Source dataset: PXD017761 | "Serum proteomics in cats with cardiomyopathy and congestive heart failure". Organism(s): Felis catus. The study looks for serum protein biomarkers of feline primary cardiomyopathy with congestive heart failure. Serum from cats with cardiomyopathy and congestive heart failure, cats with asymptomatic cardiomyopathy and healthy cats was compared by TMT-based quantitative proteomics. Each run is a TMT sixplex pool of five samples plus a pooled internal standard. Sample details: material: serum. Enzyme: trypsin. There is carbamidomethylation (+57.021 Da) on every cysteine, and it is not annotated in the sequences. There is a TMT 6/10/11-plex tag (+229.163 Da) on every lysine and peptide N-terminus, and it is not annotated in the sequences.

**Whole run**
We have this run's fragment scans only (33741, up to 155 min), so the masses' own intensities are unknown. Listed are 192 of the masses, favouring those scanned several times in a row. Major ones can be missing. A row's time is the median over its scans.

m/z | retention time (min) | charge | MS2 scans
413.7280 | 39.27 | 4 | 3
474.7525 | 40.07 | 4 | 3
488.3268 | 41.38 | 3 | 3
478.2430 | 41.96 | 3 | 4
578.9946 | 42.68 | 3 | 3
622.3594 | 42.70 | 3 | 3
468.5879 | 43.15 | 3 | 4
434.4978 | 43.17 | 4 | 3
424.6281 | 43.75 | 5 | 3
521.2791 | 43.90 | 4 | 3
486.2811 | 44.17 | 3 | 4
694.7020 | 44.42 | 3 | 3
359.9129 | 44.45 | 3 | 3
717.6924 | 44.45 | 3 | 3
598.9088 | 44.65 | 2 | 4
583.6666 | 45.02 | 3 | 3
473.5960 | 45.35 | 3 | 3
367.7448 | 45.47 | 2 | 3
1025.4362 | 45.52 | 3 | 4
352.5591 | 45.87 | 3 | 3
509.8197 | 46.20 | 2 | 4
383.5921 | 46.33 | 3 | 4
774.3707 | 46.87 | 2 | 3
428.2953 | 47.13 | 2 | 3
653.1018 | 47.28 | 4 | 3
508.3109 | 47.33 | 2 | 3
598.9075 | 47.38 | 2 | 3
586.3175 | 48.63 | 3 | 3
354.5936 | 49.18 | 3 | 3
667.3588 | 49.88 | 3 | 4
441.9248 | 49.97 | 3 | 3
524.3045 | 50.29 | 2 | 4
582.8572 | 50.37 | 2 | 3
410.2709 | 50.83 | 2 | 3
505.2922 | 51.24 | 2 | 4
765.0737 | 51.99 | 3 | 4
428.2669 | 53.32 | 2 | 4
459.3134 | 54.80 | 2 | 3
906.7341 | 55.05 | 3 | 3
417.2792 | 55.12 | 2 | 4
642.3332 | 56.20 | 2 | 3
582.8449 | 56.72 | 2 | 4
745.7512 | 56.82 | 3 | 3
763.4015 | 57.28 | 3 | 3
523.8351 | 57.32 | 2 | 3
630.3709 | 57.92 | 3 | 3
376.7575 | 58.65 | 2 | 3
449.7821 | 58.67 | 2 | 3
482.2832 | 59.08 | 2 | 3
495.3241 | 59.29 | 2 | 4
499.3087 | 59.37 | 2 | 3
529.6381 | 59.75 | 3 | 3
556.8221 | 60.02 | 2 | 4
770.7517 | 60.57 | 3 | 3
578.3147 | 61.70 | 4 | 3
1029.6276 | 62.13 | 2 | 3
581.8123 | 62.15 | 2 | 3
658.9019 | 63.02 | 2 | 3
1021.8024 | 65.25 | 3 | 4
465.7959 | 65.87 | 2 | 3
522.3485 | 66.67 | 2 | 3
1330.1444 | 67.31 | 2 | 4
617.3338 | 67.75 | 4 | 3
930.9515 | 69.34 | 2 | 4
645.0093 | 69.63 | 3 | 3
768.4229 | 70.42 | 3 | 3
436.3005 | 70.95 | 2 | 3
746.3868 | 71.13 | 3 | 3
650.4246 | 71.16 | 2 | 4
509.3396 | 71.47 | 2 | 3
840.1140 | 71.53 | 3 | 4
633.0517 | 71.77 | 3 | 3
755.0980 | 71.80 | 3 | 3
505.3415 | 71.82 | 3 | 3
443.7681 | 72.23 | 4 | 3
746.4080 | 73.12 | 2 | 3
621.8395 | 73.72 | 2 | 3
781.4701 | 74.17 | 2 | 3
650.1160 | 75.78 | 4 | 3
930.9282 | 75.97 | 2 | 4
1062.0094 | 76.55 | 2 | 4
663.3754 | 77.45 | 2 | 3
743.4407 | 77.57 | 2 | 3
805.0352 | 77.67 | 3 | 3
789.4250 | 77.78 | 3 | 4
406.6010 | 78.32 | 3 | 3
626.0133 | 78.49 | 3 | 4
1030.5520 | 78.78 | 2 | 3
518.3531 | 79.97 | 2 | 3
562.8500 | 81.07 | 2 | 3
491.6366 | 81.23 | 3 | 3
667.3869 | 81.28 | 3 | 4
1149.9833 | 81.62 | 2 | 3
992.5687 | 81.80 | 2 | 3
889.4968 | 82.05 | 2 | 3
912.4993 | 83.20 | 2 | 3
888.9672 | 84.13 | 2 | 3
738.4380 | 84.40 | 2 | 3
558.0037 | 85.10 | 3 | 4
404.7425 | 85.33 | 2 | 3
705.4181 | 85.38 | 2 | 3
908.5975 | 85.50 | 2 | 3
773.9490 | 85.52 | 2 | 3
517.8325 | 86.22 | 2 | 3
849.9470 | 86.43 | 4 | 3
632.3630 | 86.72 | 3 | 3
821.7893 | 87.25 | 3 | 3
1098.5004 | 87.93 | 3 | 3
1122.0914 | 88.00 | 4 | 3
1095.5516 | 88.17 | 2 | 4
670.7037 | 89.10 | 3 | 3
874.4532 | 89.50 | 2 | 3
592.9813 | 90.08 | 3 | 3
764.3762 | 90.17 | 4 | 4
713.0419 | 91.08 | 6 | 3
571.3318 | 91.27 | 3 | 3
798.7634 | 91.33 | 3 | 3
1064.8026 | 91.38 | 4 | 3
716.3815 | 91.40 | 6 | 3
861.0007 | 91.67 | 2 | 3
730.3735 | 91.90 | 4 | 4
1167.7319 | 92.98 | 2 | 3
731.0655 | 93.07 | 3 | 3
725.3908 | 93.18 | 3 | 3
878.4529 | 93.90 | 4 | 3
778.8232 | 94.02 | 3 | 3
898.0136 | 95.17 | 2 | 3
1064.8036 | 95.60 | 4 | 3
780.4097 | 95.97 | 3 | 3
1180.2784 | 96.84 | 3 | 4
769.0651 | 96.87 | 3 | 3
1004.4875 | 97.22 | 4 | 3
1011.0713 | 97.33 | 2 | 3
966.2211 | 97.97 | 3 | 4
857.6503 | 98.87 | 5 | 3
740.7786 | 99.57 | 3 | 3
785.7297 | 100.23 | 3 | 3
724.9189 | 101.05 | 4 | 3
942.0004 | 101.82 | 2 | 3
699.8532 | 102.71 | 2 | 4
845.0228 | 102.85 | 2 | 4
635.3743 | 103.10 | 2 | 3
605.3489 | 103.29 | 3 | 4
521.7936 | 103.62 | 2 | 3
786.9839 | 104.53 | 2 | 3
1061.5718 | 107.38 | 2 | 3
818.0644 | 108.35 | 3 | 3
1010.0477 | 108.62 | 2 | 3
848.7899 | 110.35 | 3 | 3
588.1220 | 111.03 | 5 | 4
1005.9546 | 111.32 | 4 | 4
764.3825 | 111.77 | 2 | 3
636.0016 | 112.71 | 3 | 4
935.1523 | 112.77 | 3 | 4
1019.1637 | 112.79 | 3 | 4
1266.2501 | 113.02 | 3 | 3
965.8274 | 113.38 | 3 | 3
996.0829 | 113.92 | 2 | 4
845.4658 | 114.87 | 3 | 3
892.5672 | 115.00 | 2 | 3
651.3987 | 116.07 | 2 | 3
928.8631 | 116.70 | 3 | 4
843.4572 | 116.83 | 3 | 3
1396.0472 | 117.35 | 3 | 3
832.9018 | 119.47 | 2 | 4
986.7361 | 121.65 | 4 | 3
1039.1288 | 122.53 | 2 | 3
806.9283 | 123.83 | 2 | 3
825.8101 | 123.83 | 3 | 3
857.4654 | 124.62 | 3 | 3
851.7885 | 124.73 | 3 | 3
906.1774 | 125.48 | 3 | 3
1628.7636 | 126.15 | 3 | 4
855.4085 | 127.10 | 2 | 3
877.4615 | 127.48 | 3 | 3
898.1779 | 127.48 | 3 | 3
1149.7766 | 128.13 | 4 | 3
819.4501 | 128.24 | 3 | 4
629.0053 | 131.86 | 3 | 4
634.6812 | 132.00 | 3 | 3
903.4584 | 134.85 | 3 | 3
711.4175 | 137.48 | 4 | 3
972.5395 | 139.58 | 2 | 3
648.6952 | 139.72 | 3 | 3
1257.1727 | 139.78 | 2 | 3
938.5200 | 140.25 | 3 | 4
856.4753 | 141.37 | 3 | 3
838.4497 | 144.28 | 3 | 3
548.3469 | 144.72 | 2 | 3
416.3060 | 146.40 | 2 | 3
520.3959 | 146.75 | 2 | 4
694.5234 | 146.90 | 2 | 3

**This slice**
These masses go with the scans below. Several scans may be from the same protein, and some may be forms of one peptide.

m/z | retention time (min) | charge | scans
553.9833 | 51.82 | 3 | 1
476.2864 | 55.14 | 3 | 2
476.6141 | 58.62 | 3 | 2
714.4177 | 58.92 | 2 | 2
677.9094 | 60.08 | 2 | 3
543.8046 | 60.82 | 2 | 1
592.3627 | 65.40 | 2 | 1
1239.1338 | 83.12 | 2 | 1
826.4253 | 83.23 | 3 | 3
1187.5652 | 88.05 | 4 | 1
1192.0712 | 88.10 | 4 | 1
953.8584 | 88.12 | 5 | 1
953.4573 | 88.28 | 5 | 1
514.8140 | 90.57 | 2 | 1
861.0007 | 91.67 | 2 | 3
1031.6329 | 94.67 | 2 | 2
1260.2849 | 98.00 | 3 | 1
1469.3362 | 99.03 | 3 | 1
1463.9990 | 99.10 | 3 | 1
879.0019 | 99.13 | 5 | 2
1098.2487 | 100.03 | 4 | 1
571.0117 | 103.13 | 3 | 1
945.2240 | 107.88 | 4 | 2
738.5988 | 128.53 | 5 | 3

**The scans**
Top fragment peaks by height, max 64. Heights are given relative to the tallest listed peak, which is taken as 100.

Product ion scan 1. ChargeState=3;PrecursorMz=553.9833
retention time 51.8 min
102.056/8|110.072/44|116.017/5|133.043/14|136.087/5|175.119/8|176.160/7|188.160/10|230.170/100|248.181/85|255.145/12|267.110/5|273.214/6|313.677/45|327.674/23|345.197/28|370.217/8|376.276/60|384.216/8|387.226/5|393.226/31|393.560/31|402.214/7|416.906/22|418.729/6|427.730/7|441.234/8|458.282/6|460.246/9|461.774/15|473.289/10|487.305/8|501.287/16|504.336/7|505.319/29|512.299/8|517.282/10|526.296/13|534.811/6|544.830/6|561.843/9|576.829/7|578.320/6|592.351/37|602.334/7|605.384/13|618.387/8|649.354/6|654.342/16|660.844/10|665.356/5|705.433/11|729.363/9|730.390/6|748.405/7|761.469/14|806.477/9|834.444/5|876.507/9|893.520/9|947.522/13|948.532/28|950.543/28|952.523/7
Top hit: ASEHLSTLSEK (prob. 99%)
Protein: Apolipoprotein A-I (APOA1, A0ABI7YH13)
Peak identities: [(376.276, "y1"), (505.319, "y2"), (592.351, "y3"), (705.433, "y4"), (806.477, "y5"), (893.520, "y6"), (517.282, "b3"), (654.342, "b4"), (327.674, "b4^2"), (384.216, "b5^2"), (427.730, "b6^2"), (578.320, "b9^2"), (487.305, "y2-H2O"), (418.729, "b6-H2O^2"), (273.214, "a1"), (102.056, "imm E"), (110.072, "imm H"), (230.170, "whole tag")]

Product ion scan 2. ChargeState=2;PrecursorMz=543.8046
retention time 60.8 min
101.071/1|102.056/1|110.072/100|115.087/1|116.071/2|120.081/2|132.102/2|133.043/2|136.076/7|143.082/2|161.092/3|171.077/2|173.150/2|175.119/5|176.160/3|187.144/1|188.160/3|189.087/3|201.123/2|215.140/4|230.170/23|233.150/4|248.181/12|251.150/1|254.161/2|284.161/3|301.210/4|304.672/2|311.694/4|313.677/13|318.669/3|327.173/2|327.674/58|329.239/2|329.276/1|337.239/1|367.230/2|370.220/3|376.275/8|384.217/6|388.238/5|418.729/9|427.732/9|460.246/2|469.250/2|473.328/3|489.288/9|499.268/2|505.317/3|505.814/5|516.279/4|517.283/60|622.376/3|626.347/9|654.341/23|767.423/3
Compared with scan 1, the neutral mass is about 573.33 Da lighter. Recurring here: scan 1's b3, b4, b4^2, b5^2 and b6^2. Moved by the same mass: scan 1's y4 to 132.102 (y1 here), y5 to 233.150 (y2 here).
Top hit: ASEHLSTL (prob. 99%)
Protein: Apolipoprotein A-I (APOA1, A0ABI7YH13)
Peak identities: [(132.102, "y1"), (233.150, "y2"), (301.210, "b1"), (388.238, "b2"), (517.283, "b3"), (654.341, "b4"), (327.674, "b4^2"), (767.423, "b5"), (384.217, "b5^2"), (427.732, "b6^2"), (215.140, "y2-H2O"), (499.268, "b3-H2O"), (318.669, "b4-H2O^2"), (418.729, "b6-H2O^2"), (469.250, "b7-H2O^2"), (489.288, "a3"), (626.347, "a4"), (161.092, "int ST-CO"), (171.077, "int ST-H2O"), (189.087, "int ST"), (201.123, "int LS"), (251.150, "int HL"), (102.056, "imm E"), (110.072, "imm H"), (230.170, "whole tag")]

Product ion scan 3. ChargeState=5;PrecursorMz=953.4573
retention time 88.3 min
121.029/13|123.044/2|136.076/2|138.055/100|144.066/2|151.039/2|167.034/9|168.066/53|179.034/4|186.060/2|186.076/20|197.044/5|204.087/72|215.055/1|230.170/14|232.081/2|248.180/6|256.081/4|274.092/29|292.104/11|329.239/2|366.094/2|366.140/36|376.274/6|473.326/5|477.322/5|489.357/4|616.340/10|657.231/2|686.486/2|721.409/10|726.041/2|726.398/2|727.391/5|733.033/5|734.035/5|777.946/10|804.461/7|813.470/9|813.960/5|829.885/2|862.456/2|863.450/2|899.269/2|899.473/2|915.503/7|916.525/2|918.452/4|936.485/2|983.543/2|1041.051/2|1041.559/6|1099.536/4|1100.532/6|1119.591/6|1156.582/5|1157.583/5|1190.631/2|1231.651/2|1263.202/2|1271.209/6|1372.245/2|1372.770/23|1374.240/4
Top hit: KVCPQCPLLAPLNDTK with an N-glycan of about 2222 Da, composition not settled (prob. 90%)
Protein: Alpha-2-HS-glycoprotein (AHSG, A0ABI7YYG7)
Peak identities: [(376.274, "y1"), (477.322, "y2"), (916.525, "y6"), (686.486, "b2"), (1231.651, "b6"), (616.340, "b6^2"), (721.409, "b8^2"), (777.946, "b9^2"), (813.470, "b10^2"), (727.391, "y11-NH3^2"), (804.461, "b10-H2O^2"), (138.055, "ox HexNAc fragment"), (144.066, "ox HexNAc fragment"), (168.066, "ox HexNAc-2H2O"), (186.076, "ox HexNAc-H2O"), (204.087, "ox HexNAc"), (274.092, "ox NeuAc-H2O"), (292.104, "ox NeuAc"), (366.140, "ox HexHexNAc"), (657.231, "ox HexHexNAcNeuAc"), (915.503, "Y1^3"), (1271.209, "Y0^2"), (1372.770, "Y1^2"), (230.170, "whole tag")]

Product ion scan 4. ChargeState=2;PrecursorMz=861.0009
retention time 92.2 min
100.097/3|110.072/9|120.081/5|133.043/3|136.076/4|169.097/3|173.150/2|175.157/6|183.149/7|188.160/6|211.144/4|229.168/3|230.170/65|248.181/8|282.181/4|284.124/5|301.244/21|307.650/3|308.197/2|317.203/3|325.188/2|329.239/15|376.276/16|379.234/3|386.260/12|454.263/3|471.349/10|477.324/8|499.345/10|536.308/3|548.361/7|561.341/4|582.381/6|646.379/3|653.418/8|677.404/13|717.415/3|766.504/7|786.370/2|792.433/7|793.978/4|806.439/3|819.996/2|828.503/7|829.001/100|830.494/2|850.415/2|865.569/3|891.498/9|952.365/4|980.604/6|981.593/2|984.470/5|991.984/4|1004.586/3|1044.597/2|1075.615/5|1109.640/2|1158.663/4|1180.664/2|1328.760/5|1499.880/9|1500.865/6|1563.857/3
Top hit: VGLM(ox)AIVDEATK (prob. 99%)
Protein: Apolipoprotein A-I (APOA1, A0ABI7YH13)
Peak identities: [(376.276, "y1"), (477.324, "y2"), (548.361, "y3"), (677.404, "y4"), (792.433, "y5"), (891.498, "y6"), (1004.586, "y7"), (1075.615, "y8"), (329.239, "b1"), (386.260, "b2"), (499.345, "b3"), (646.379, "b4"), (717.415, "b5"), (830.494, "b6"), (1044.597, "b8"), (1158.663, "y9-CH4SO"), (1328.760, "y11-CH4SO"), (582.381, "b4-CH4SO"), (653.418, "b5-CH4SO"), (766.504, "b6-CH4SO"), (865.569, "b7-CH4SO"), (980.604, "b8-CH4SO"), (1109.640, "b9-CH4SO"), (301.244, "a1"), (471.349, "a3"), (829.001, "p-CH4SO^2"), (230.170, "whole tag")]

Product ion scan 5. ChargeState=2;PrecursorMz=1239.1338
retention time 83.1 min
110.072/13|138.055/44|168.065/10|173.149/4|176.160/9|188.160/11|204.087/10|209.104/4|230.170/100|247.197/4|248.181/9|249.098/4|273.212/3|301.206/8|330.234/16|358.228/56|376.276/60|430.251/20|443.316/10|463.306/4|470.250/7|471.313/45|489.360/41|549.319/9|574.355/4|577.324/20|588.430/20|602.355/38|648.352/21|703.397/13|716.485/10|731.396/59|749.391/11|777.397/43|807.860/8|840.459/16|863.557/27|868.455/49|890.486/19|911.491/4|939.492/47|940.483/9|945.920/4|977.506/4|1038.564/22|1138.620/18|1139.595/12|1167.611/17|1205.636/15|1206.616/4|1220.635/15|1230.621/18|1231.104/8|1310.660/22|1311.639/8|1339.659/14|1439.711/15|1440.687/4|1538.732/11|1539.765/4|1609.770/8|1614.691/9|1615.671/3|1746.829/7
Top hit: QLMEHAVEGDCDFQVLK (prob. 99%)
Protein: Alpha-2-HS-glycoprotein (AHSG, A0ABI7YYG7)
Peak identities: [(376.276, "y1"), (489.360, "y2"), (588.430, "y3"), (716.485, "y4"), (863.557, "y5"), (1138.620, "y7"), (1310.660, "y9"), (1439.711, "y10"), (358.228, "b1"), (471.313, "b2"), (602.355, "b3"), (731.396, "b4"), (868.455, "b5"), (939.492, "b6"), (1038.564, "b7"), (1167.611, "b8"), (1339.659, "b10"), (807.860, "b12^2"), (1206.616, "b9-H2O"), (330.234, "a1"), (443.316, "a2"), (574.355, "a3"), (703.397, "a4"), (840.459, "a5"), (911.491, "a6"), (1230.621, "p-NH3^2"), (209.104, "int HA"), (110.072, "imm H"), (230.170, "whole tag")]

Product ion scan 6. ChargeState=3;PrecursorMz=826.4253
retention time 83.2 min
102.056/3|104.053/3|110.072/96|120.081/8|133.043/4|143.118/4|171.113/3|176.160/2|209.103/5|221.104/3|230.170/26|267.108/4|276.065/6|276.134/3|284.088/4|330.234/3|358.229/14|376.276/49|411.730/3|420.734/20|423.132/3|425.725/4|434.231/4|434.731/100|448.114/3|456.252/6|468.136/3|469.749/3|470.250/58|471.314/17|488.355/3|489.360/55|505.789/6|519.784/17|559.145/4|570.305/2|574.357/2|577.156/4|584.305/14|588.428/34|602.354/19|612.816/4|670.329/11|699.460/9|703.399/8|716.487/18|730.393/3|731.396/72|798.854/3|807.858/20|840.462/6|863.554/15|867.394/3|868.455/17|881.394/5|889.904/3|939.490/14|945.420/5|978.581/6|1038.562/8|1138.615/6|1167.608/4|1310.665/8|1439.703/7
The same neutral mass as scan 5, at another charge and at about the same time. Recurring here: scan 5's y1, y2, y3, y4, y5, y7, y9 and y10.
Top hit: QLMEHAVEGDCDFQVLK (prob. 99%)
Protein: Alpha-2-HS-glycoprotein (AHSG, A0ABI7YYG7)
Peak identities: [(376.276, "y1"), (489.360, "y2"), (588.428, "y3"), (716.487, "y4"), (863.554, "y5"), (978.581, "y6"), (1138.615, "y7"), (1310.665, "y9"), (1439.703, "y10"), (358.229, "b1"), (471.314, "b2"), (602.354, "b3"), (731.396, "b4"), (868.455, "b5"), (434.731, "b5^2"), (939.490, "b6"), (470.250, "b6^2"), (1038.562, "b7"), (519.784, "b7^2"), (1167.608, "b8"), (584.305, "b8^2"), (612.816, "b9^2"), (670.329, "b10^2"), (807.858, "b12^2"), (881.394, "b13^2"), (945.420, "b14^2"), (699.460, "y4-NH3"), (425.725, "b5-H2O^2"), (798.854, "b12-H2O^2"), (330.234, "a1"), (574.357, "a3"), (703.399, "a4"), (840.462, "a5"), (143.118, "int AV-CO"), (171.113, "int AV"), (209.103, "int HA"), (267.108, "int EH"), (276.065, "int DC"), (276.134, "int FQ"), (423.132, "int CDF"), (448.114, "int GDCD"), (102.056, "imm E"), (104.053, "imm M"), (110.072, "imm H"), (120.081, "imm F"), (133.043, "imm C(cam)"), (230.170, "whole tag")]

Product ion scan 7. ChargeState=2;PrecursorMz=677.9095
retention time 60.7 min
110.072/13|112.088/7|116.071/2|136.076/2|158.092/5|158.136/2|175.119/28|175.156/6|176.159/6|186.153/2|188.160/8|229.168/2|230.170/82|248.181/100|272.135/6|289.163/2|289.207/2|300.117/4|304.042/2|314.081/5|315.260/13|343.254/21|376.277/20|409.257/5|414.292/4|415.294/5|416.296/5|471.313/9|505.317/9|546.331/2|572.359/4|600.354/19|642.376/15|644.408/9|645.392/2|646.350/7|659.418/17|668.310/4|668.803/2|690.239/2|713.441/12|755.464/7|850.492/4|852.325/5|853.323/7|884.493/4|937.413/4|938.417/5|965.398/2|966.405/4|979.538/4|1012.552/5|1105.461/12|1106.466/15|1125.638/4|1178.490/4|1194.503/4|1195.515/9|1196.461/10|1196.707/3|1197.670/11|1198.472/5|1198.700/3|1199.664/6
Top hit: LQELHEK (prob. 99%)
Protein: Apolipoprotein A-I (APOA1, A0ABI7YH13)
Peak identities: [(376.277, "y1"), (505.317, "y2"), (642.376, "y3"), (755.464, "y4"), (884.493, "y5"), (1012.552, "y6"), (343.254, "b1"), (471.313, "b2"), (600.354, "b3"), (713.441, "b4"), (850.492, "b5"), (979.538, "b6"), (315.260, "a1"), (572.359, "a3"), (110.072, "imm H"), (230.170, "whole tag")]

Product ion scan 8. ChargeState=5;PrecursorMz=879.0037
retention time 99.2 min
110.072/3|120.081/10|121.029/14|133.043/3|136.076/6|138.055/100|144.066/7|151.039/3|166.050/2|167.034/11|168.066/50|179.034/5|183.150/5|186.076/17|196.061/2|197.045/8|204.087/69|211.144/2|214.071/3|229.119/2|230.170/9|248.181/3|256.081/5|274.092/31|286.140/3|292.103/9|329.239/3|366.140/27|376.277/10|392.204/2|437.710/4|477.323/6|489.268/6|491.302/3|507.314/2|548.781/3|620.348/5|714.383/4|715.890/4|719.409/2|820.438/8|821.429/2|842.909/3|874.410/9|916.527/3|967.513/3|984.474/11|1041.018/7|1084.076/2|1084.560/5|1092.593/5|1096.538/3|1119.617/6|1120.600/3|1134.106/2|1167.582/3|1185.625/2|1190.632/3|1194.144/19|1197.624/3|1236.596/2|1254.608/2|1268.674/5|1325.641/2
Top hit: VCPQCPLLAPLN(HexNAc4Hex5NeuAc2)DTK via the M+2 peak (prob. 90%)
Protein: Alpha-2-HS-glycoprotein (AHSG, A0ABI7YYG7)
Peak identities: [(376.277, "y1"), (477.323, "y2"), (916.527, "y6"), (329.239, "b1"), (489.268, "b2"), (714.383, "b4"), (874.410, "b5"), (1084.560, "b7"), (1197.624, "b8"), (1268.674, "b9"), (138.055, "ox HexNAc fragment"), (144.066, "ox HexNAc fragment"), (168.066, "ox HexNAc-2H2O"), (186.076, "ox HexNAc-H2O"), (204.087, "ox HexNAc"), (274.092, "ox NeuAc-H2O"), (292.103, "ox NeuAc"), (366.140, "ox HexHexNAc"), (1092.593, "Y0^2"), (1194.144, "Y1^2"), (183.150, "int PL-CO"), (211.144, "int PL"), (133.043, "imm C(cam)"), (230.170, "whole tag")]

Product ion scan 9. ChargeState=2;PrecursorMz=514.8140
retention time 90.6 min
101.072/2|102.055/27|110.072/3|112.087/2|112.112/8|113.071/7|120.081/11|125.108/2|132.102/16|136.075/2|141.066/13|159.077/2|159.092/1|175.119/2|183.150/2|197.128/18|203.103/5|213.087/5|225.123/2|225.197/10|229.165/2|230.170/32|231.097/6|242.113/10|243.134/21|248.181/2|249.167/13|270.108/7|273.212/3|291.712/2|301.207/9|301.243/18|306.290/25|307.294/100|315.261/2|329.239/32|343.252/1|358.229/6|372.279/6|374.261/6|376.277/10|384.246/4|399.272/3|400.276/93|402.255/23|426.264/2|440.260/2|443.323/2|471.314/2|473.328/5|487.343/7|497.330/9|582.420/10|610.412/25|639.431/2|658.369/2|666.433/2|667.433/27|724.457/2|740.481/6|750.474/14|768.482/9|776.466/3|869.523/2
Top hit: VAPLGTEL (prob. 99%)
Protein: Apolipoprotein A-I (APOA1, A0ABI7YH13)
Peak identities: [(132.102, "y1"), (329.239, "b1"), (400.276, "b2"), (497.330, "b3"), (610.412, "b4"), (667.433, "b5"), (768.482, "b6"), (243.134, "y2-H2O"), (750.474, "b6-H2O"), (301.243, "a1"), (372.279, "a2"), (582.420, "a4"), (102.055, "imm E"), (230.170, "whole tag")]

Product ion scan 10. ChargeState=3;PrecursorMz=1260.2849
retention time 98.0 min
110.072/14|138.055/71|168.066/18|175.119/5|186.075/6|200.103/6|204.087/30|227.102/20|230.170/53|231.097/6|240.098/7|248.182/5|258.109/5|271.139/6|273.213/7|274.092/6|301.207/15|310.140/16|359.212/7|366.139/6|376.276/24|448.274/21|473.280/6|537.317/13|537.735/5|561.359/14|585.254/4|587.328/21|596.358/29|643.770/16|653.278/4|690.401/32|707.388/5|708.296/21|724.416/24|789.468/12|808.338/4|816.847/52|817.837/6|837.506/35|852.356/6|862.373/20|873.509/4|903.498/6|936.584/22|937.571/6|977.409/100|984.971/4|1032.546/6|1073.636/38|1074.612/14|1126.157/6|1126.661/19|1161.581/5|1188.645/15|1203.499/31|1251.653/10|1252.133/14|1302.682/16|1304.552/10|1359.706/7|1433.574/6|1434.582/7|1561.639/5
Top hit: ELDCDDPETEQAALVAVDYINN(deam)HVLQGYK (prob. 95%)
Protein: Alpha-2-HS-glycoprotein (AHSG, A0ABI7YYG7)
Peak identities: [(376.276, "y1"), (596.358, "y3"), (724.416, "y4"), (837.506, "y5"), (936.584, "y6"), (1073.636, "y7"), (537.317, "y7^2"), (1188.645, "y8"), (1302.682, "y9"), (359.212, "b1"), (587.328, "b3"), (862.373, "b5"), (977.409, "b6"), (1203.499, "b8"), (1304.552, "b9"), (1433.574, "b10"), (1561.639, "b11"), (707.388, "y4-NH3"), (200.103, "int QA"), (227.102, "int PE"), (231.097, "int ET"), (240.098, "int EQ-H2O"), (258.109, "int EQ"), (271.139, "int QAA"), (110.072, "imm H"), (230.170, "whole tag"), (1434.582, "b10 13C")]

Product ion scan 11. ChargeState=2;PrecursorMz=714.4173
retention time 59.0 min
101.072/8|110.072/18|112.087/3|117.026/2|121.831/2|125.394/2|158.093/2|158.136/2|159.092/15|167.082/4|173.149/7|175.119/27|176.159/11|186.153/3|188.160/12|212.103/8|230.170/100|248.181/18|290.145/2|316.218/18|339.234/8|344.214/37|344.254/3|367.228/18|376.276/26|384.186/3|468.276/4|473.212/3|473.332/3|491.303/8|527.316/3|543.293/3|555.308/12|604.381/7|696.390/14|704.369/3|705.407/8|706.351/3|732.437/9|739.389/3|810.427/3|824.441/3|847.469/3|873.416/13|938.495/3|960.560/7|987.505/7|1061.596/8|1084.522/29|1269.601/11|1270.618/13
Top hit: HTLN(deam)QIDK (prob. 99%)
Protein: Alpha-2-HS-glycoprotein (AHSG, A0ABI7YYG7)
Peak identities: [(376.276, "y1"), (491.303, "y2"), (604.381, "y3"), (732.437, "y4"), (847.469, "y5"), (960.560, "y6"), (1061.596, "y7"), (367.228, "b1"), (468.276, "b2"), (696.390, "b4"), (824.441, "b5"), (339.234, "a1"), (705.407, "p-H2O^2"), (101.072, "imm Q"), (110.072, "imm H"), (230.170, "whole tag")]

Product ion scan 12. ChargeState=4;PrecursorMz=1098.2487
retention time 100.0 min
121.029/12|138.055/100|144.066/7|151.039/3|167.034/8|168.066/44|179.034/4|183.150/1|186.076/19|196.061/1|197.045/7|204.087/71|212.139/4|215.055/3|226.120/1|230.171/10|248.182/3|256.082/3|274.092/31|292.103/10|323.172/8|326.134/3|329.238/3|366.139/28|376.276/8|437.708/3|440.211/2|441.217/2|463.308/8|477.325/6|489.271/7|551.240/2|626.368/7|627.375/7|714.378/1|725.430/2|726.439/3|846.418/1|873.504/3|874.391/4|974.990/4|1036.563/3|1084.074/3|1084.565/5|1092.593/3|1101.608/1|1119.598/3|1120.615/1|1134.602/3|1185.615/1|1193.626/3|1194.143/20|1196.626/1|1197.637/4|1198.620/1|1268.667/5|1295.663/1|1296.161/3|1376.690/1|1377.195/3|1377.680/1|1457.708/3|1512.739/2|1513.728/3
Top hit: VCPQCPLLAPLN(HexNAc4Hex5NeuAc2)DTK via the M+1 peak (prob. 90%)
Protein: Alpha-2-HS-glycoprotein (AHSG, A0ABI7YYG7)
Peak identities: [(376.276, "y1"), (477.325, "y2"), (329.238, "b1"), (489.271, "b2"), (714.378, "b4"), (1084.565, "b7"), (1197.637, "b8"), (1268.667, "b9"), (138.055, "ox HexNAc fragment"), (144.066, "ox HexNAc fragment"), (168.066, "ox HexNAc-2H2O"), (186.076, "ox HexNAc-H2O"), (204.087, "ox HexNAc"), (274.092, "ox NeuAc-H2O"), (292.103, "ox NeuAc"), (366.139, "ox HexHexNAc"), (1092.593, "Y0^2"), (1194.143, "Y1^2"), (1295.663, "Y2^2"), (1376.690, "Y3^2"), (1457.708, "Y4^2"), (226.120, "int PQ"), (230.171, "whole tag"), (1296.161, "Y2^2 13C"), (1377.195, "Y3^2 13C")]

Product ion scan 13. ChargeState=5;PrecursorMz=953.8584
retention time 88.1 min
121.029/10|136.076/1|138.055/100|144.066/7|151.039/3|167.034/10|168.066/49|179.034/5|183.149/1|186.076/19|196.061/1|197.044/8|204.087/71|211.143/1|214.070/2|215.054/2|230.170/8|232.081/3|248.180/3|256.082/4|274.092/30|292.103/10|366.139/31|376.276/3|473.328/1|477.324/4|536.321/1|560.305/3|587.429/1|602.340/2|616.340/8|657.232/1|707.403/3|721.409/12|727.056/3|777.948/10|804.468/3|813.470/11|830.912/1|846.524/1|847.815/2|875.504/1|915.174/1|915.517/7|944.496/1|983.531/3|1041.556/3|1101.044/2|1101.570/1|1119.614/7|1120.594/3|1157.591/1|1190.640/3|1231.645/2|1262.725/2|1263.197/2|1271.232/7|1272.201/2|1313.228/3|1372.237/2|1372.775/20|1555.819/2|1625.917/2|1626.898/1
Top hit: KVCPQCPLLAPLNDTK plus an N-glycan near 2223 Da; its composition is open, taking the precursor as the M+1 isotope peak (prob. 90%)
Protein: Alpha-2-HS-glycoprotein (AHSG, A0ABI7YYG7)
Peak identities: [(376.276, "y1"), (477.324, "y2"), (587.429, "b1"), (846.524, "b3"), (536.321, "b5^2"), (616.340, "b6^2"), (721.409, "b8^2"), (777.948, "b9^2"), (1625.917, "b10"), (813.470, "b10^2"), (804.468, "b10-H2O^2"), (138.055, "ox HexNAc fragment"), (144.066, "ox HexNAc fragment"), (168.066, "ox HexNAc-2H2O"), (186.076, "ox HexNAc-H2O"), (204.087, "ox HexNAc"), (366.139, "ox HexHexNAc"), (847.815, "Y0^3"), (915.517, "Y1^3"), (1271.232, "Y0^2"), (1372.775, "Y1^2"), (183.149, "int PL-CO"), (211.143, "int PL"), (230.170, "whole tag")]

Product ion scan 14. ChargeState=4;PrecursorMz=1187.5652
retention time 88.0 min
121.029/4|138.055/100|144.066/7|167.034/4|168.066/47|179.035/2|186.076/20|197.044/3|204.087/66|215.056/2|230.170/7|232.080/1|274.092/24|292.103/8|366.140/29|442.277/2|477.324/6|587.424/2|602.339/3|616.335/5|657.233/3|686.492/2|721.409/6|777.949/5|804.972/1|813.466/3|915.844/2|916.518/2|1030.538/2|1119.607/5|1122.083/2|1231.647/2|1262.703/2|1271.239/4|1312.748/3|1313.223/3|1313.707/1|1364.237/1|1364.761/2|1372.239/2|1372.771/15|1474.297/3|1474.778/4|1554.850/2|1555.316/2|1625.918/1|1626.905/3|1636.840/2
Top hit: KVCPQCPLLAPLN(HexNAc4Hex5NeuAc2)DTK via the M+1 peak (prob. 90%)
Protein: Alpha-2-HS-glycoprotein (AHSG, A0ABI7YYG7)
Peak identities: [(477.324, "y2"), (916.518, "y6"), (587.424, "b1"), (686.492, "b2"), (1231.647, "b6"), (616.335, "b6^2"), (721.409, "b8^2"), (777.949, "b9^2"), (1625.918, "b10"), (813.466, "b10^2"), (138.055, "ox HexNAc fragment"), (144.066, "ox HexNAc fragment"), (168.066, "ox HexNAc-2H2O"), (186.076, "ox HexNAc-H2O"), (204.087, "ox HexNAc"), (274.092, "ox NeuAc-H2O"), (292.103, "ox NeuAc"), (366.140, "ox HexHexNAc"), (657.233, "ox HexHexNAcNeuAc"), (1271.239, "Y0^2"), (1372.771, "Y1^2"), (1474.297, "Y2^2"), (1555.316, "Y3^2"), (230.170, "whole tag")]

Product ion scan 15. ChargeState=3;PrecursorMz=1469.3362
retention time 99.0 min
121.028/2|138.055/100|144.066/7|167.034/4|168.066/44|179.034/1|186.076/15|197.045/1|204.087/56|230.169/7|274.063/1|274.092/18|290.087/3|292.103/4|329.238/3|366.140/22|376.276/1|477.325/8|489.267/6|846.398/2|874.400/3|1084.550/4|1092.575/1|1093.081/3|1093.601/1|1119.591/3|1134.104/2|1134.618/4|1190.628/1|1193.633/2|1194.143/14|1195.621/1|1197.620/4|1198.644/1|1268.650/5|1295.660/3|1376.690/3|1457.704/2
Top hit: VCPQCPLLAPLNDTK carrying about 2222 Da of N-glycan of unsettled composition (prob. 90%)
Protein: Alpha-2-HS-glycoprotein (AHSG, A0ABI7YYG7)
Peak identities: [(376.276, "y1"), (477.325, "y2"), (329.238, "b1"), (489.267, "b2"), (874.400, "b5"), (1084.550, "b7"), (1197.620, "b8"), (1268.650, "b9"), (138.055, "ox HexNAc fragment"), (144.066, "ox HexNAc fragment"), (168.066, "ox HexNAc-2H2O"), (186.076, "ox HexNAc-H2O"), (204.087, "ox HexNAc"), (274.092, "ox NeuAc-H2O"), (292.103, "ox NeuAc"), (366.140, "ox HexHexNAc"), (1194.143, "Y1^2"), (1295.660, "Y2^2"), (1376.690, "Y3^2"), (1457.704, "Y4^2"), (230.169, "whole tag")]

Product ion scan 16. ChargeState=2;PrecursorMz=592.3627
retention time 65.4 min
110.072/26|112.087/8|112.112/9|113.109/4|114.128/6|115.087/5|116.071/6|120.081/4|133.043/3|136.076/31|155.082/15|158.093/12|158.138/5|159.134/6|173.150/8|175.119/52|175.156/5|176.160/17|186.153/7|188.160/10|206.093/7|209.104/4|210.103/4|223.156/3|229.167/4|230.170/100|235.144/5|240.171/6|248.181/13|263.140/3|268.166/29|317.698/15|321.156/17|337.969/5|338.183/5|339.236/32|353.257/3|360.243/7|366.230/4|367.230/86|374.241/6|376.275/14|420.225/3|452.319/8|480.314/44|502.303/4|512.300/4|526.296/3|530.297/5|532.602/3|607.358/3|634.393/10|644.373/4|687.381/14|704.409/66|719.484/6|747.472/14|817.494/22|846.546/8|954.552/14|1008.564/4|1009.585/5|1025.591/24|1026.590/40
Top hit: HIPGLVYR (prob. 99%)
Protein: Alpha-2-HS-glycoprotein (AHSG, A0ABI7YYG7)
Peak identities: [(175.119, "y1"), (338.183, "y2"), (607.358, "y5"), (704.409, "y6"), (817.494, "y7"), (367.230, "b1"), (480.314, "b2"), (634.393, "b4"), (317.698, "b4^2"), (747.472, "b5"), (374.241, "b5^2"), (846.546, "b6"), (158.093, "y1-NH3"), (321.156, "y2-NH3"), (420.225, "y3-NH3"), (687.381, "y6-NH3"), (339.236, "a1"), (452.319, "a2"), (155.082, "int PG"), (235.144, "int VY-CO"), (263.140, "int VY"), (268.166, "int IPG"), (530.297, "int PGLVY"), (110.072, "imm H"), (112.087, "imm R-NH3"), (136.076, "imm Y"), (230.170, "whole tag")]

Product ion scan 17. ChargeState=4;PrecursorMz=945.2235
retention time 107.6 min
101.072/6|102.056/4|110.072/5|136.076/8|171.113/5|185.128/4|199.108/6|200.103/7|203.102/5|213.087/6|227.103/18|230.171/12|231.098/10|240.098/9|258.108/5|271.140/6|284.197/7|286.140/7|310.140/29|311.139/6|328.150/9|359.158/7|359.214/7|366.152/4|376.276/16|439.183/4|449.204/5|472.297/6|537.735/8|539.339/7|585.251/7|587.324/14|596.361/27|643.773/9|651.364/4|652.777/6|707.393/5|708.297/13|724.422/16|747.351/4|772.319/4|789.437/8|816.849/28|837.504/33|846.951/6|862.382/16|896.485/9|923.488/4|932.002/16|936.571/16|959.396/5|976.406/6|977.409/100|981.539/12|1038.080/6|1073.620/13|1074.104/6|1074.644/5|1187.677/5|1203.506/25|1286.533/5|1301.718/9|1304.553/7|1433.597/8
Compared with scan 10, this peptide measures about 0.97 Da lighter. Shared peaks include scan 10's b8, b9, b10, y1, y3, y4, y5 and y6. Moved by the same mass: that scan's y8 to 1187.677, y9 to 1301.718.
Top hit: ELDCDDPETEQAALVAVDYINNHVLQGYK (prob. 99%)
Protein: Alpha-2-HS-glycoprotein (AHSG, A0ABI7YYG7)
Peak identities: [(376.276, "y1"), (539.339, "y2"), (596.361, "y3"), (724.422, "y4"), (837.504, "y5"), (936.571, "y6"), (1187.677, "y8"), (1301.718, "y9"), (651.364, "y9^2"), (789.437, "y11^2"), (846.951, "y12^2"), (896.485, "y13^2"), (932.002, "y14^2"), (981.539, "y15^2"), (1038.080, "y16^2"), (359.214, "b1"), (472.297, "b2"), (587.324, "b3"), (747.351, "b4"), (862.382, "b5"), (977.409, "b6"), (1203.506, "b8"), (1304.553, "b9"), (1433.597, "b10"), (707.393, "y4-NH3"), (923.488, "y14-NH3^2"), (959.396, "b6-H2O"), (1286.533, "b9-H2O"), (171.113, "int VA"), (185.128, "int AL"), (199.108, "int PE-CO"), (200.103, "int QA"), (203.102, "int ET-CO"), (213.087, "int DP"), (227.103, "int PE"), (231.098, "int ET"), (240.098, "int EQ-H2O"), (258.108, "int EQ"), (271.140, "int QAA"), (284.197, "int ALV"), (286.140, "int AVD"), (310.140, "int PET-H2O"), (328.150, "int PET"), (359.158, "int TEQ"), (366.152, "int NNH"), (449.204, "int AVDY"), (585.251, "int PETEQ"), (101.072, "imm Q"), (102.056, "imm E"), (110.072, "imm H"), (136.076, "imm Y"), (230.171, "whole tag")]

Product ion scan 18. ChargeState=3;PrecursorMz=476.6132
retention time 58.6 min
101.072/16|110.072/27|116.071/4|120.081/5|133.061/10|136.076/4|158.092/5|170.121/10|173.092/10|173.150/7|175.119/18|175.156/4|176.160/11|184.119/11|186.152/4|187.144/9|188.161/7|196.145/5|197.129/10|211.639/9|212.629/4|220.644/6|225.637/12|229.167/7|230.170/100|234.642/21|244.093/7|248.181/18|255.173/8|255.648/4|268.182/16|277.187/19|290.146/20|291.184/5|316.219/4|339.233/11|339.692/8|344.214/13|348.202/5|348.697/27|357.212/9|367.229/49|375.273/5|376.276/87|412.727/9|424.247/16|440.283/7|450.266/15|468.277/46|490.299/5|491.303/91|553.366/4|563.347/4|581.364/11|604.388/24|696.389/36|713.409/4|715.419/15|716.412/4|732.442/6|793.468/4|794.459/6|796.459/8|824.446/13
The same neutral mass as scan 11, in a different charge state and at about the same time. Recurring here: scan 11's b1, b2, b4, b5, y1, y2, y3 and y4.
Top hit: HTLN(deam)QIDK (prob. 99%)
Protein: Alpha-2-HS-glycoprotein (AHSG, A0ABI7YYG7)
Peak identities: [(376.276, "y1"), (491.303, "y2"), (604.388, "y3"), (732.442, "y4"), (367.229, "b1"), (184.119, "b1^2"), (468.277, "b2"), (234.642, "b2^2"), (581.364, "b3"), (291.184, "b3^2"), (696.389, "b4"), (348.697, "b4^2"), (824.446, "b5"), (412.727, "b5^2"), (715.419, "y4-NH3"), (450.266, "b2-H2O"), (225.637, "b2-H2O^2"), (563.347, "b3-H2O"), (339.692, "b4-H2O^2"), (339.233, "a1"), (440.283, "a2"), (553.366, "a3"), (244.093, "int N(deam)Q"), (101.072, "imm Q"), (110.072, "imm H"), (230.170, "whole tag")]

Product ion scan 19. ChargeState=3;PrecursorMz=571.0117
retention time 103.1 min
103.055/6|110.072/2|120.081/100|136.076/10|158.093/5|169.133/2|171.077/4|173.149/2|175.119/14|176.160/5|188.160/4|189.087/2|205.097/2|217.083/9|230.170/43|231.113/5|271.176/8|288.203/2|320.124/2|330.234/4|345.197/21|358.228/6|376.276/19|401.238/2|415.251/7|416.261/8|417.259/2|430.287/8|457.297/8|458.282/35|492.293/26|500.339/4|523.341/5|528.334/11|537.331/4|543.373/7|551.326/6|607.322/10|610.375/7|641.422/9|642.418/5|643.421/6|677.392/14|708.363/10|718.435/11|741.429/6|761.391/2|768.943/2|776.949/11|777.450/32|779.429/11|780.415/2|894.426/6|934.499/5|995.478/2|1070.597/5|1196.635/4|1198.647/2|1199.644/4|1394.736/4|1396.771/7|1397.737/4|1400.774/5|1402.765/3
Top hit: QGLLPVLESFK with a sodium ion in place of a proton (+21.982 Da); the site is not settled (prob. 90%)
Protein: Apolipoprotein A-I (APOA1, A0ABI7YH13)
Peak identities: [(376.276, "y1"), (523.341, "y2"), (610.375, "y3"), (761.391, "y4"), (1070.597, "y7"), (677.392, "y10^2"), (358.228, "b1"), (415.251, "b2"), (528.334, "b3"), (641.422, "b4"), (330.234, "a1"), (500.339, "a3"), (120.081, "imm F"), (230.170, "whole tag")]

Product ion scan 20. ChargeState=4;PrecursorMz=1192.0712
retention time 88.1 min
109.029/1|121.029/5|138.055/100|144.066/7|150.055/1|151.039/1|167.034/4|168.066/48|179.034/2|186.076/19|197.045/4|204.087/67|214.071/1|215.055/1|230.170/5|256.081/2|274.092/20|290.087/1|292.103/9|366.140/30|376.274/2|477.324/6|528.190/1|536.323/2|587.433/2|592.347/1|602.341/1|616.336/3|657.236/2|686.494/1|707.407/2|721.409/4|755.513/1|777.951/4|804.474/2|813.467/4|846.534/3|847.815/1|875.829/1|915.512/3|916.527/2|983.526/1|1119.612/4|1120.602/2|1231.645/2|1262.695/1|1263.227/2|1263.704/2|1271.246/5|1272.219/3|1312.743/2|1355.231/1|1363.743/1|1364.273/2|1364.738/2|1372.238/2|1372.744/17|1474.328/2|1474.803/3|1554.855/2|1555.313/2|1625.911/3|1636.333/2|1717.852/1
Top hit: KVCPQCPLLAPLNDTK, glycosylated (about 2223 Da of glycan, composition uncertain), taking the precursor as the M+1 isotope peak (prob. 90%)
Protein: Alpha-2-HS-glycoprotein (AHSG, A0ABI7YYG7)
Peak identities: [(376.274, "y1"), (477.324, "y2"), (592.347, "y3"), (916.527, "y6"), (587.433, "b1"), (686.494, "b2"), (846.534, "b3"), (536.323, "b5^2"), (1231.645, "b6"), (616.336, "b6^2"), (721.409, "b8^2"), (777.951, "b9^2"), (1625.911, "b10"), (813.467, "b10^2"), (804.474, "b10-H2O^2"), (138.055, "ox HexNAc fragment"), (144.066, "ox HexNAc fragment"), (168.066, "ox HexNAc-2H2O"), (186.076, "ox HexNAc-H2O"), (204.087, "ox HexNAc"), (366.140, "ox HexHexNAc"), (528.190, "ox Hex2HexNAc"), (847.815, "Y0^3"), (915.512, "Y1^3"), (1271.246, "Y0^2"), (1372.744, "Y1^2"), (1474.328, "Y2^2"), (1555.313, "Y3^2"), (1636.333, "Y4^2"), (230.170, "whole tag")]

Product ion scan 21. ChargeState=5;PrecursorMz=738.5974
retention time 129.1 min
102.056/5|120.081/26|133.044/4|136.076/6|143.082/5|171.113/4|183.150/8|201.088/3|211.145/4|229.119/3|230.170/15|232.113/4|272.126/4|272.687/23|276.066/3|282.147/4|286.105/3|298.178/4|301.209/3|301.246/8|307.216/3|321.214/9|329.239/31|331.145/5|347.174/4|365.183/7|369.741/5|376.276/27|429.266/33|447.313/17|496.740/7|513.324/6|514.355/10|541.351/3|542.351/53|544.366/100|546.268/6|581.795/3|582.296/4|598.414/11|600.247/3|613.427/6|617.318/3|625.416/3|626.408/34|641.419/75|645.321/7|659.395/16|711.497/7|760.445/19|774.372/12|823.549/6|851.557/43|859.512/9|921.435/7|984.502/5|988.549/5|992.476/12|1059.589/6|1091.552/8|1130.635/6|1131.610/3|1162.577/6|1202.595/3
Top hit: AQLVPLPPSTYVEFAVAATDCVAAEVTDPAK (prob. 90%)
Protein: Alpha-2-HS-glycoprotein (AHSG, A0ABI7YYG7)
Peak identities: [(376.276, "y1"), (447.313, "y2"), (544.366, "y3"), (272.687, "y3^2"), (659.395, "y4"), (760.445, "y5"), (859.512, "y6"), (988.549, "y7"), (1059.589, "y8"), (1130.635, "y9"), (301.209, "b1"), (429.266, "b2"), (542.351, "b3"), (641.419, "b4"), (851.557, "b6"), (514.355, "a3"), (613.427, "a4"), (143.082, "int AA"), (171.113, "int AV"), (183.150, "int PL-CO"), (201.088, "int AE"), (211.145, "int PL"), (229.119, "int VE"), (272.126, "int AAE"), (276.066, "int DC"), (282.147, "int PPS"), (331.145, "int CVA"), (645.321, "int PPSTYV"), (102.056, "imm E"), (120.081, "imm F"), (133.044, "imm C(cam)"), (136.076, "imm Y"), (230.170, "whole tag")]

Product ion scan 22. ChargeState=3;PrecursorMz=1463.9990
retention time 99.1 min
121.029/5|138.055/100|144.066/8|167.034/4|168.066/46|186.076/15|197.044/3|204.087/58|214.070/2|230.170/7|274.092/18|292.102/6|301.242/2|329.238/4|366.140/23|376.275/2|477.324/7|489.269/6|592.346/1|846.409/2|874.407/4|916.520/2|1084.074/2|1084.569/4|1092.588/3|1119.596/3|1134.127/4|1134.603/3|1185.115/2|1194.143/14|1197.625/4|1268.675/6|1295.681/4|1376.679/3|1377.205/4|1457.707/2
Top hit: VCPQCPLLAPLN(HexNAc4Hex5NeuAc2)DTK via the M+1 peak (prob. 90%)
Protein: Alpha-2-HS-glycoprotein (AHSG, A0ABI7YYG7)
Peak identities: [(376.275, "y1"), (477.324, "y2"), (592.346, "y3"), (916.520, "y6"), (329.238, "b1"), (489.269, "b2"), (874.407, "b5"), (1084.569, "b7"), (1197.625, "b8"), (1268.675, "b9"), (301.242, "a1"), (846.409, "a5"), (138.055, "ox HexNAc fragment"), (144.066, "ox HexNAc fragment"), (168.066, "ox HexNAc-2H2O"), (186.076, "ox HexNAc-H2O"), (204.087, "ox HexNAc"), (274.092, "ox NeuAc-H2O"), (292.102, "ox NeuAc"), (366.140, "ox HexHexNAc"), (1092.588, "Y0^2"), (1194.143, "Y1^2"), (1295.681, "Y2^2"), (1376.679, "Y3^2"), (1457.707, "Y4^2"), (230.170, "whole tag")]

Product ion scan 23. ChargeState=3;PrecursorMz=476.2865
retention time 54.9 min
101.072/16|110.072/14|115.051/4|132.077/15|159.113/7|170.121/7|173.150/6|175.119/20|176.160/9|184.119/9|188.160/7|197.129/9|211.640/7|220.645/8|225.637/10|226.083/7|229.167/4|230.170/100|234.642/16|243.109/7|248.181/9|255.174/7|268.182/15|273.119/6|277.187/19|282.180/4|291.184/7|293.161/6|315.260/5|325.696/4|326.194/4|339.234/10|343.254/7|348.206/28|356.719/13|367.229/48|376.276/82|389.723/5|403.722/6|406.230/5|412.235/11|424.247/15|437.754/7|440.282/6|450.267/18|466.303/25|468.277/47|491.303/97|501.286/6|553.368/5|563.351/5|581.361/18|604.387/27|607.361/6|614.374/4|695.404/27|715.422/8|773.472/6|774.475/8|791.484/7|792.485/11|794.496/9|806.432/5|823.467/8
Against scan 18, the neutral mass is about 0.98 Da lighter. The peaks in common include that scan's b1^2, b2, b2^2, b3, b3^2, y1, y2 and y3. Shifted by that mass, divided by the ion's charge: scan 18's b4 to 695.404, b4^2 to 348.206, b5 to 823.467, b5^2 to 412.235.
Top hit: HTLNQIDK (prob. 99%)
Protein: Alpha-2-HS-glycoprotein (AHSG, A0ABI7YYG7)
Peak identities: [(376.276, "y1"), (491.303, "y2"), (604.387, "y3"), (367.229, "b1"), (184.119, "b1^2"), (468.277, "b2"), (234.642, "b2^2"), (581.361, "b3"), (291.184, "b3^2"), (695.404, "b4"), (348.206, "b4^2"), (823.467, "b5"), (412.235, "b5^2"), (715.422, "y4-NH3"), (450.267, "b2-H2O"), (225.637, "b2-H2O^2"), (563.351, "b3-H2O"), (282.180, "b3-H2O^2"), (806.432, "b5-NH3"), (403.722, "b5-NH3^2"), (339.234, "a1"), (440.282, "a2"), (553.368, "a3"), (243.109, "int NQ"), (101.072, "imm Q"), (110.072, "imm H"), (230.170, "whole tag")]

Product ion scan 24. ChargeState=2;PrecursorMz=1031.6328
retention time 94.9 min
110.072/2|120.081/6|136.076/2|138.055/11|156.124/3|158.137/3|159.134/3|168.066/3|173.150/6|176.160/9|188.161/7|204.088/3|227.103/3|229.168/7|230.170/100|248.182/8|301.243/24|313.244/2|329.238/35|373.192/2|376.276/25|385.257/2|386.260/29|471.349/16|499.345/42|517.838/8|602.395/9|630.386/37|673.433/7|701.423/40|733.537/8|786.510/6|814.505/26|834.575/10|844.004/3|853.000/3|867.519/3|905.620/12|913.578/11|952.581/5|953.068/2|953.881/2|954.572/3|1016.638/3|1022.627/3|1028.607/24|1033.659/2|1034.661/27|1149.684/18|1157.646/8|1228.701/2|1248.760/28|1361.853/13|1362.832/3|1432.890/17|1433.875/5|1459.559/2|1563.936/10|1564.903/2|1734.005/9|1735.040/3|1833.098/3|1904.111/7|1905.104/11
Against scan 4, this peptide measures about 341.26 Da heavier. The peaks in common include that scan's b1, b2, b3 and y1.
Top hit: VGLMAIVDEATKK (prob. 99%)
Protein: Apolipoprotein A-I (APOA1, A0ABI7YH13)
Peak identities: [(376.276, "y1"), (733.537, "y2"), (834.575, "y3"), (905.620, "y4"), (1034.661, "y5"), (1149.684, "y6"), (1248.760, "y7"), (1361.853, "y8"), (1432.890, "y9"), (1563.936, "y10"), (1734.005, "y12"), (867.519, "y12^2"), (329.238, "b1"), (386.260, "b2"), (499.345, "b3"), (630.386, "b4"), (701.423, "b5"), (814.505, "b6"), (913.578, "b7"), (1028.607, "b8"), (1157.646, "b9"), (1228.701, "b10"), (844.004, "b12^2"), (1016.638, "y5-H2O"), (301.243, "a1"), (471.349, "a3"), (602.395, "a4"), (673.433, "a5"), (786.510, "a6"), (1022.627, "p-H2O^2"), (373.192, "int GLMA"), (230.170, "whole tag")]

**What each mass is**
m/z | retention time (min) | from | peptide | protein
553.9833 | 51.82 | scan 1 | ASEHLSTLSEK | APOA1
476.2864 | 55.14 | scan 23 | HTLNQIDK | AHSG
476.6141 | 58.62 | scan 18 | HTLN(deam)QIDK | AHSG
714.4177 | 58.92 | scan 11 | HTLN(deam)QIDK | AHSG
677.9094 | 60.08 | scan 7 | LQELHEK | APOA1
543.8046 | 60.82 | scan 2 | ASEHLSTL | APOA1
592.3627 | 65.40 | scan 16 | HIPGLVYR | AHSG
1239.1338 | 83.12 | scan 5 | QLMEHAVEGDCDFQVLK | AHSG
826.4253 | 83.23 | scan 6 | QLMEHAVEGDCDFQVLK | AHSG
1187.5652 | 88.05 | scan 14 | KVCPQCPLLAPLN(HexNAc4Hex5NeuAc2)DTK via the M+1 peak | AHSG
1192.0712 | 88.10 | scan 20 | KVCPQCPLLAPLNDTK carrying about 2223 Da of N-glycan of unsettled composition, taking the precursor as the M+1 isotope peak | AHSG
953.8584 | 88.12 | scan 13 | KVCPQCPLLAPLNDTK plus an N-glycan near 2223 Da; its composition is open, taking the precursor as the M+1 isotope peak | AHSG
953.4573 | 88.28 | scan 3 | KVCPQCPLLAPLNDTK carrying about 2222 Da of N-glycan of unsettled composition | AHSG
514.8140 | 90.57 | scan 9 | VAPLGTEL | APOA1
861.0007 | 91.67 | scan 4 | VGLM(ox)AIVDEATK | APOA1
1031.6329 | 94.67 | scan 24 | VGLMAIVDEATKK | APOA1
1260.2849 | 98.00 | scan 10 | ELDCDDPETEQAALVAVDYINN(deam)HVLQGYK | AHSG
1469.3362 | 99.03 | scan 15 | VCPQCPLLAPLNDTK, glycosylated (about 2222 Da of glycan, composition uncertain) | AHSG
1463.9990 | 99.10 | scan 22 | VCPQCPLLAPLN(HexNAc4Hex5NeuAc2)DTK via the M+1 peak | AHSG
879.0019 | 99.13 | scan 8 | VCPQCPLLAPLN(HexNAc4Hex5NeuAc2)DTK via the M+2 peak | AHSG
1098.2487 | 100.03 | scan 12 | VCPQCPLLAPLN(HexNAc4Hex5NeuAc2)DTK via the M+1 peak | AHSG
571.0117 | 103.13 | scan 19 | QGLLPVLESFK and a sodium ion in place of a proton (+21.982 Da), position not fixed by the fragments | APOA1
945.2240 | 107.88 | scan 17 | ELDCDDPETEQAALVAVDYINNHVLQGYK | AHSG
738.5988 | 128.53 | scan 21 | AQLVPLPPSTYVEFAVAATDCVAAEVTDPAK | AHSG

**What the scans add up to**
- Scans 1, 2, 4, 7, 9, 19 and 24: 7 peptides of Apolipoprotein A-I (APOA1, A0ABI7YH13). These scans cover residues 192-199, 207-213, 269-279 and 289-312 of its 316 residues.
- Scans 3, 5, 6, 8, 10, 11, 12, 13, 14, 15, 16, 17, 18, 20, 21, 22 and 23: 7 peptides of Alpha-2-HS-glycoprotein (AHSG, A0ABI7YYG7). These scans cover residues 21-65, 104-120, 144-159 and 188-218 of its 361 residues.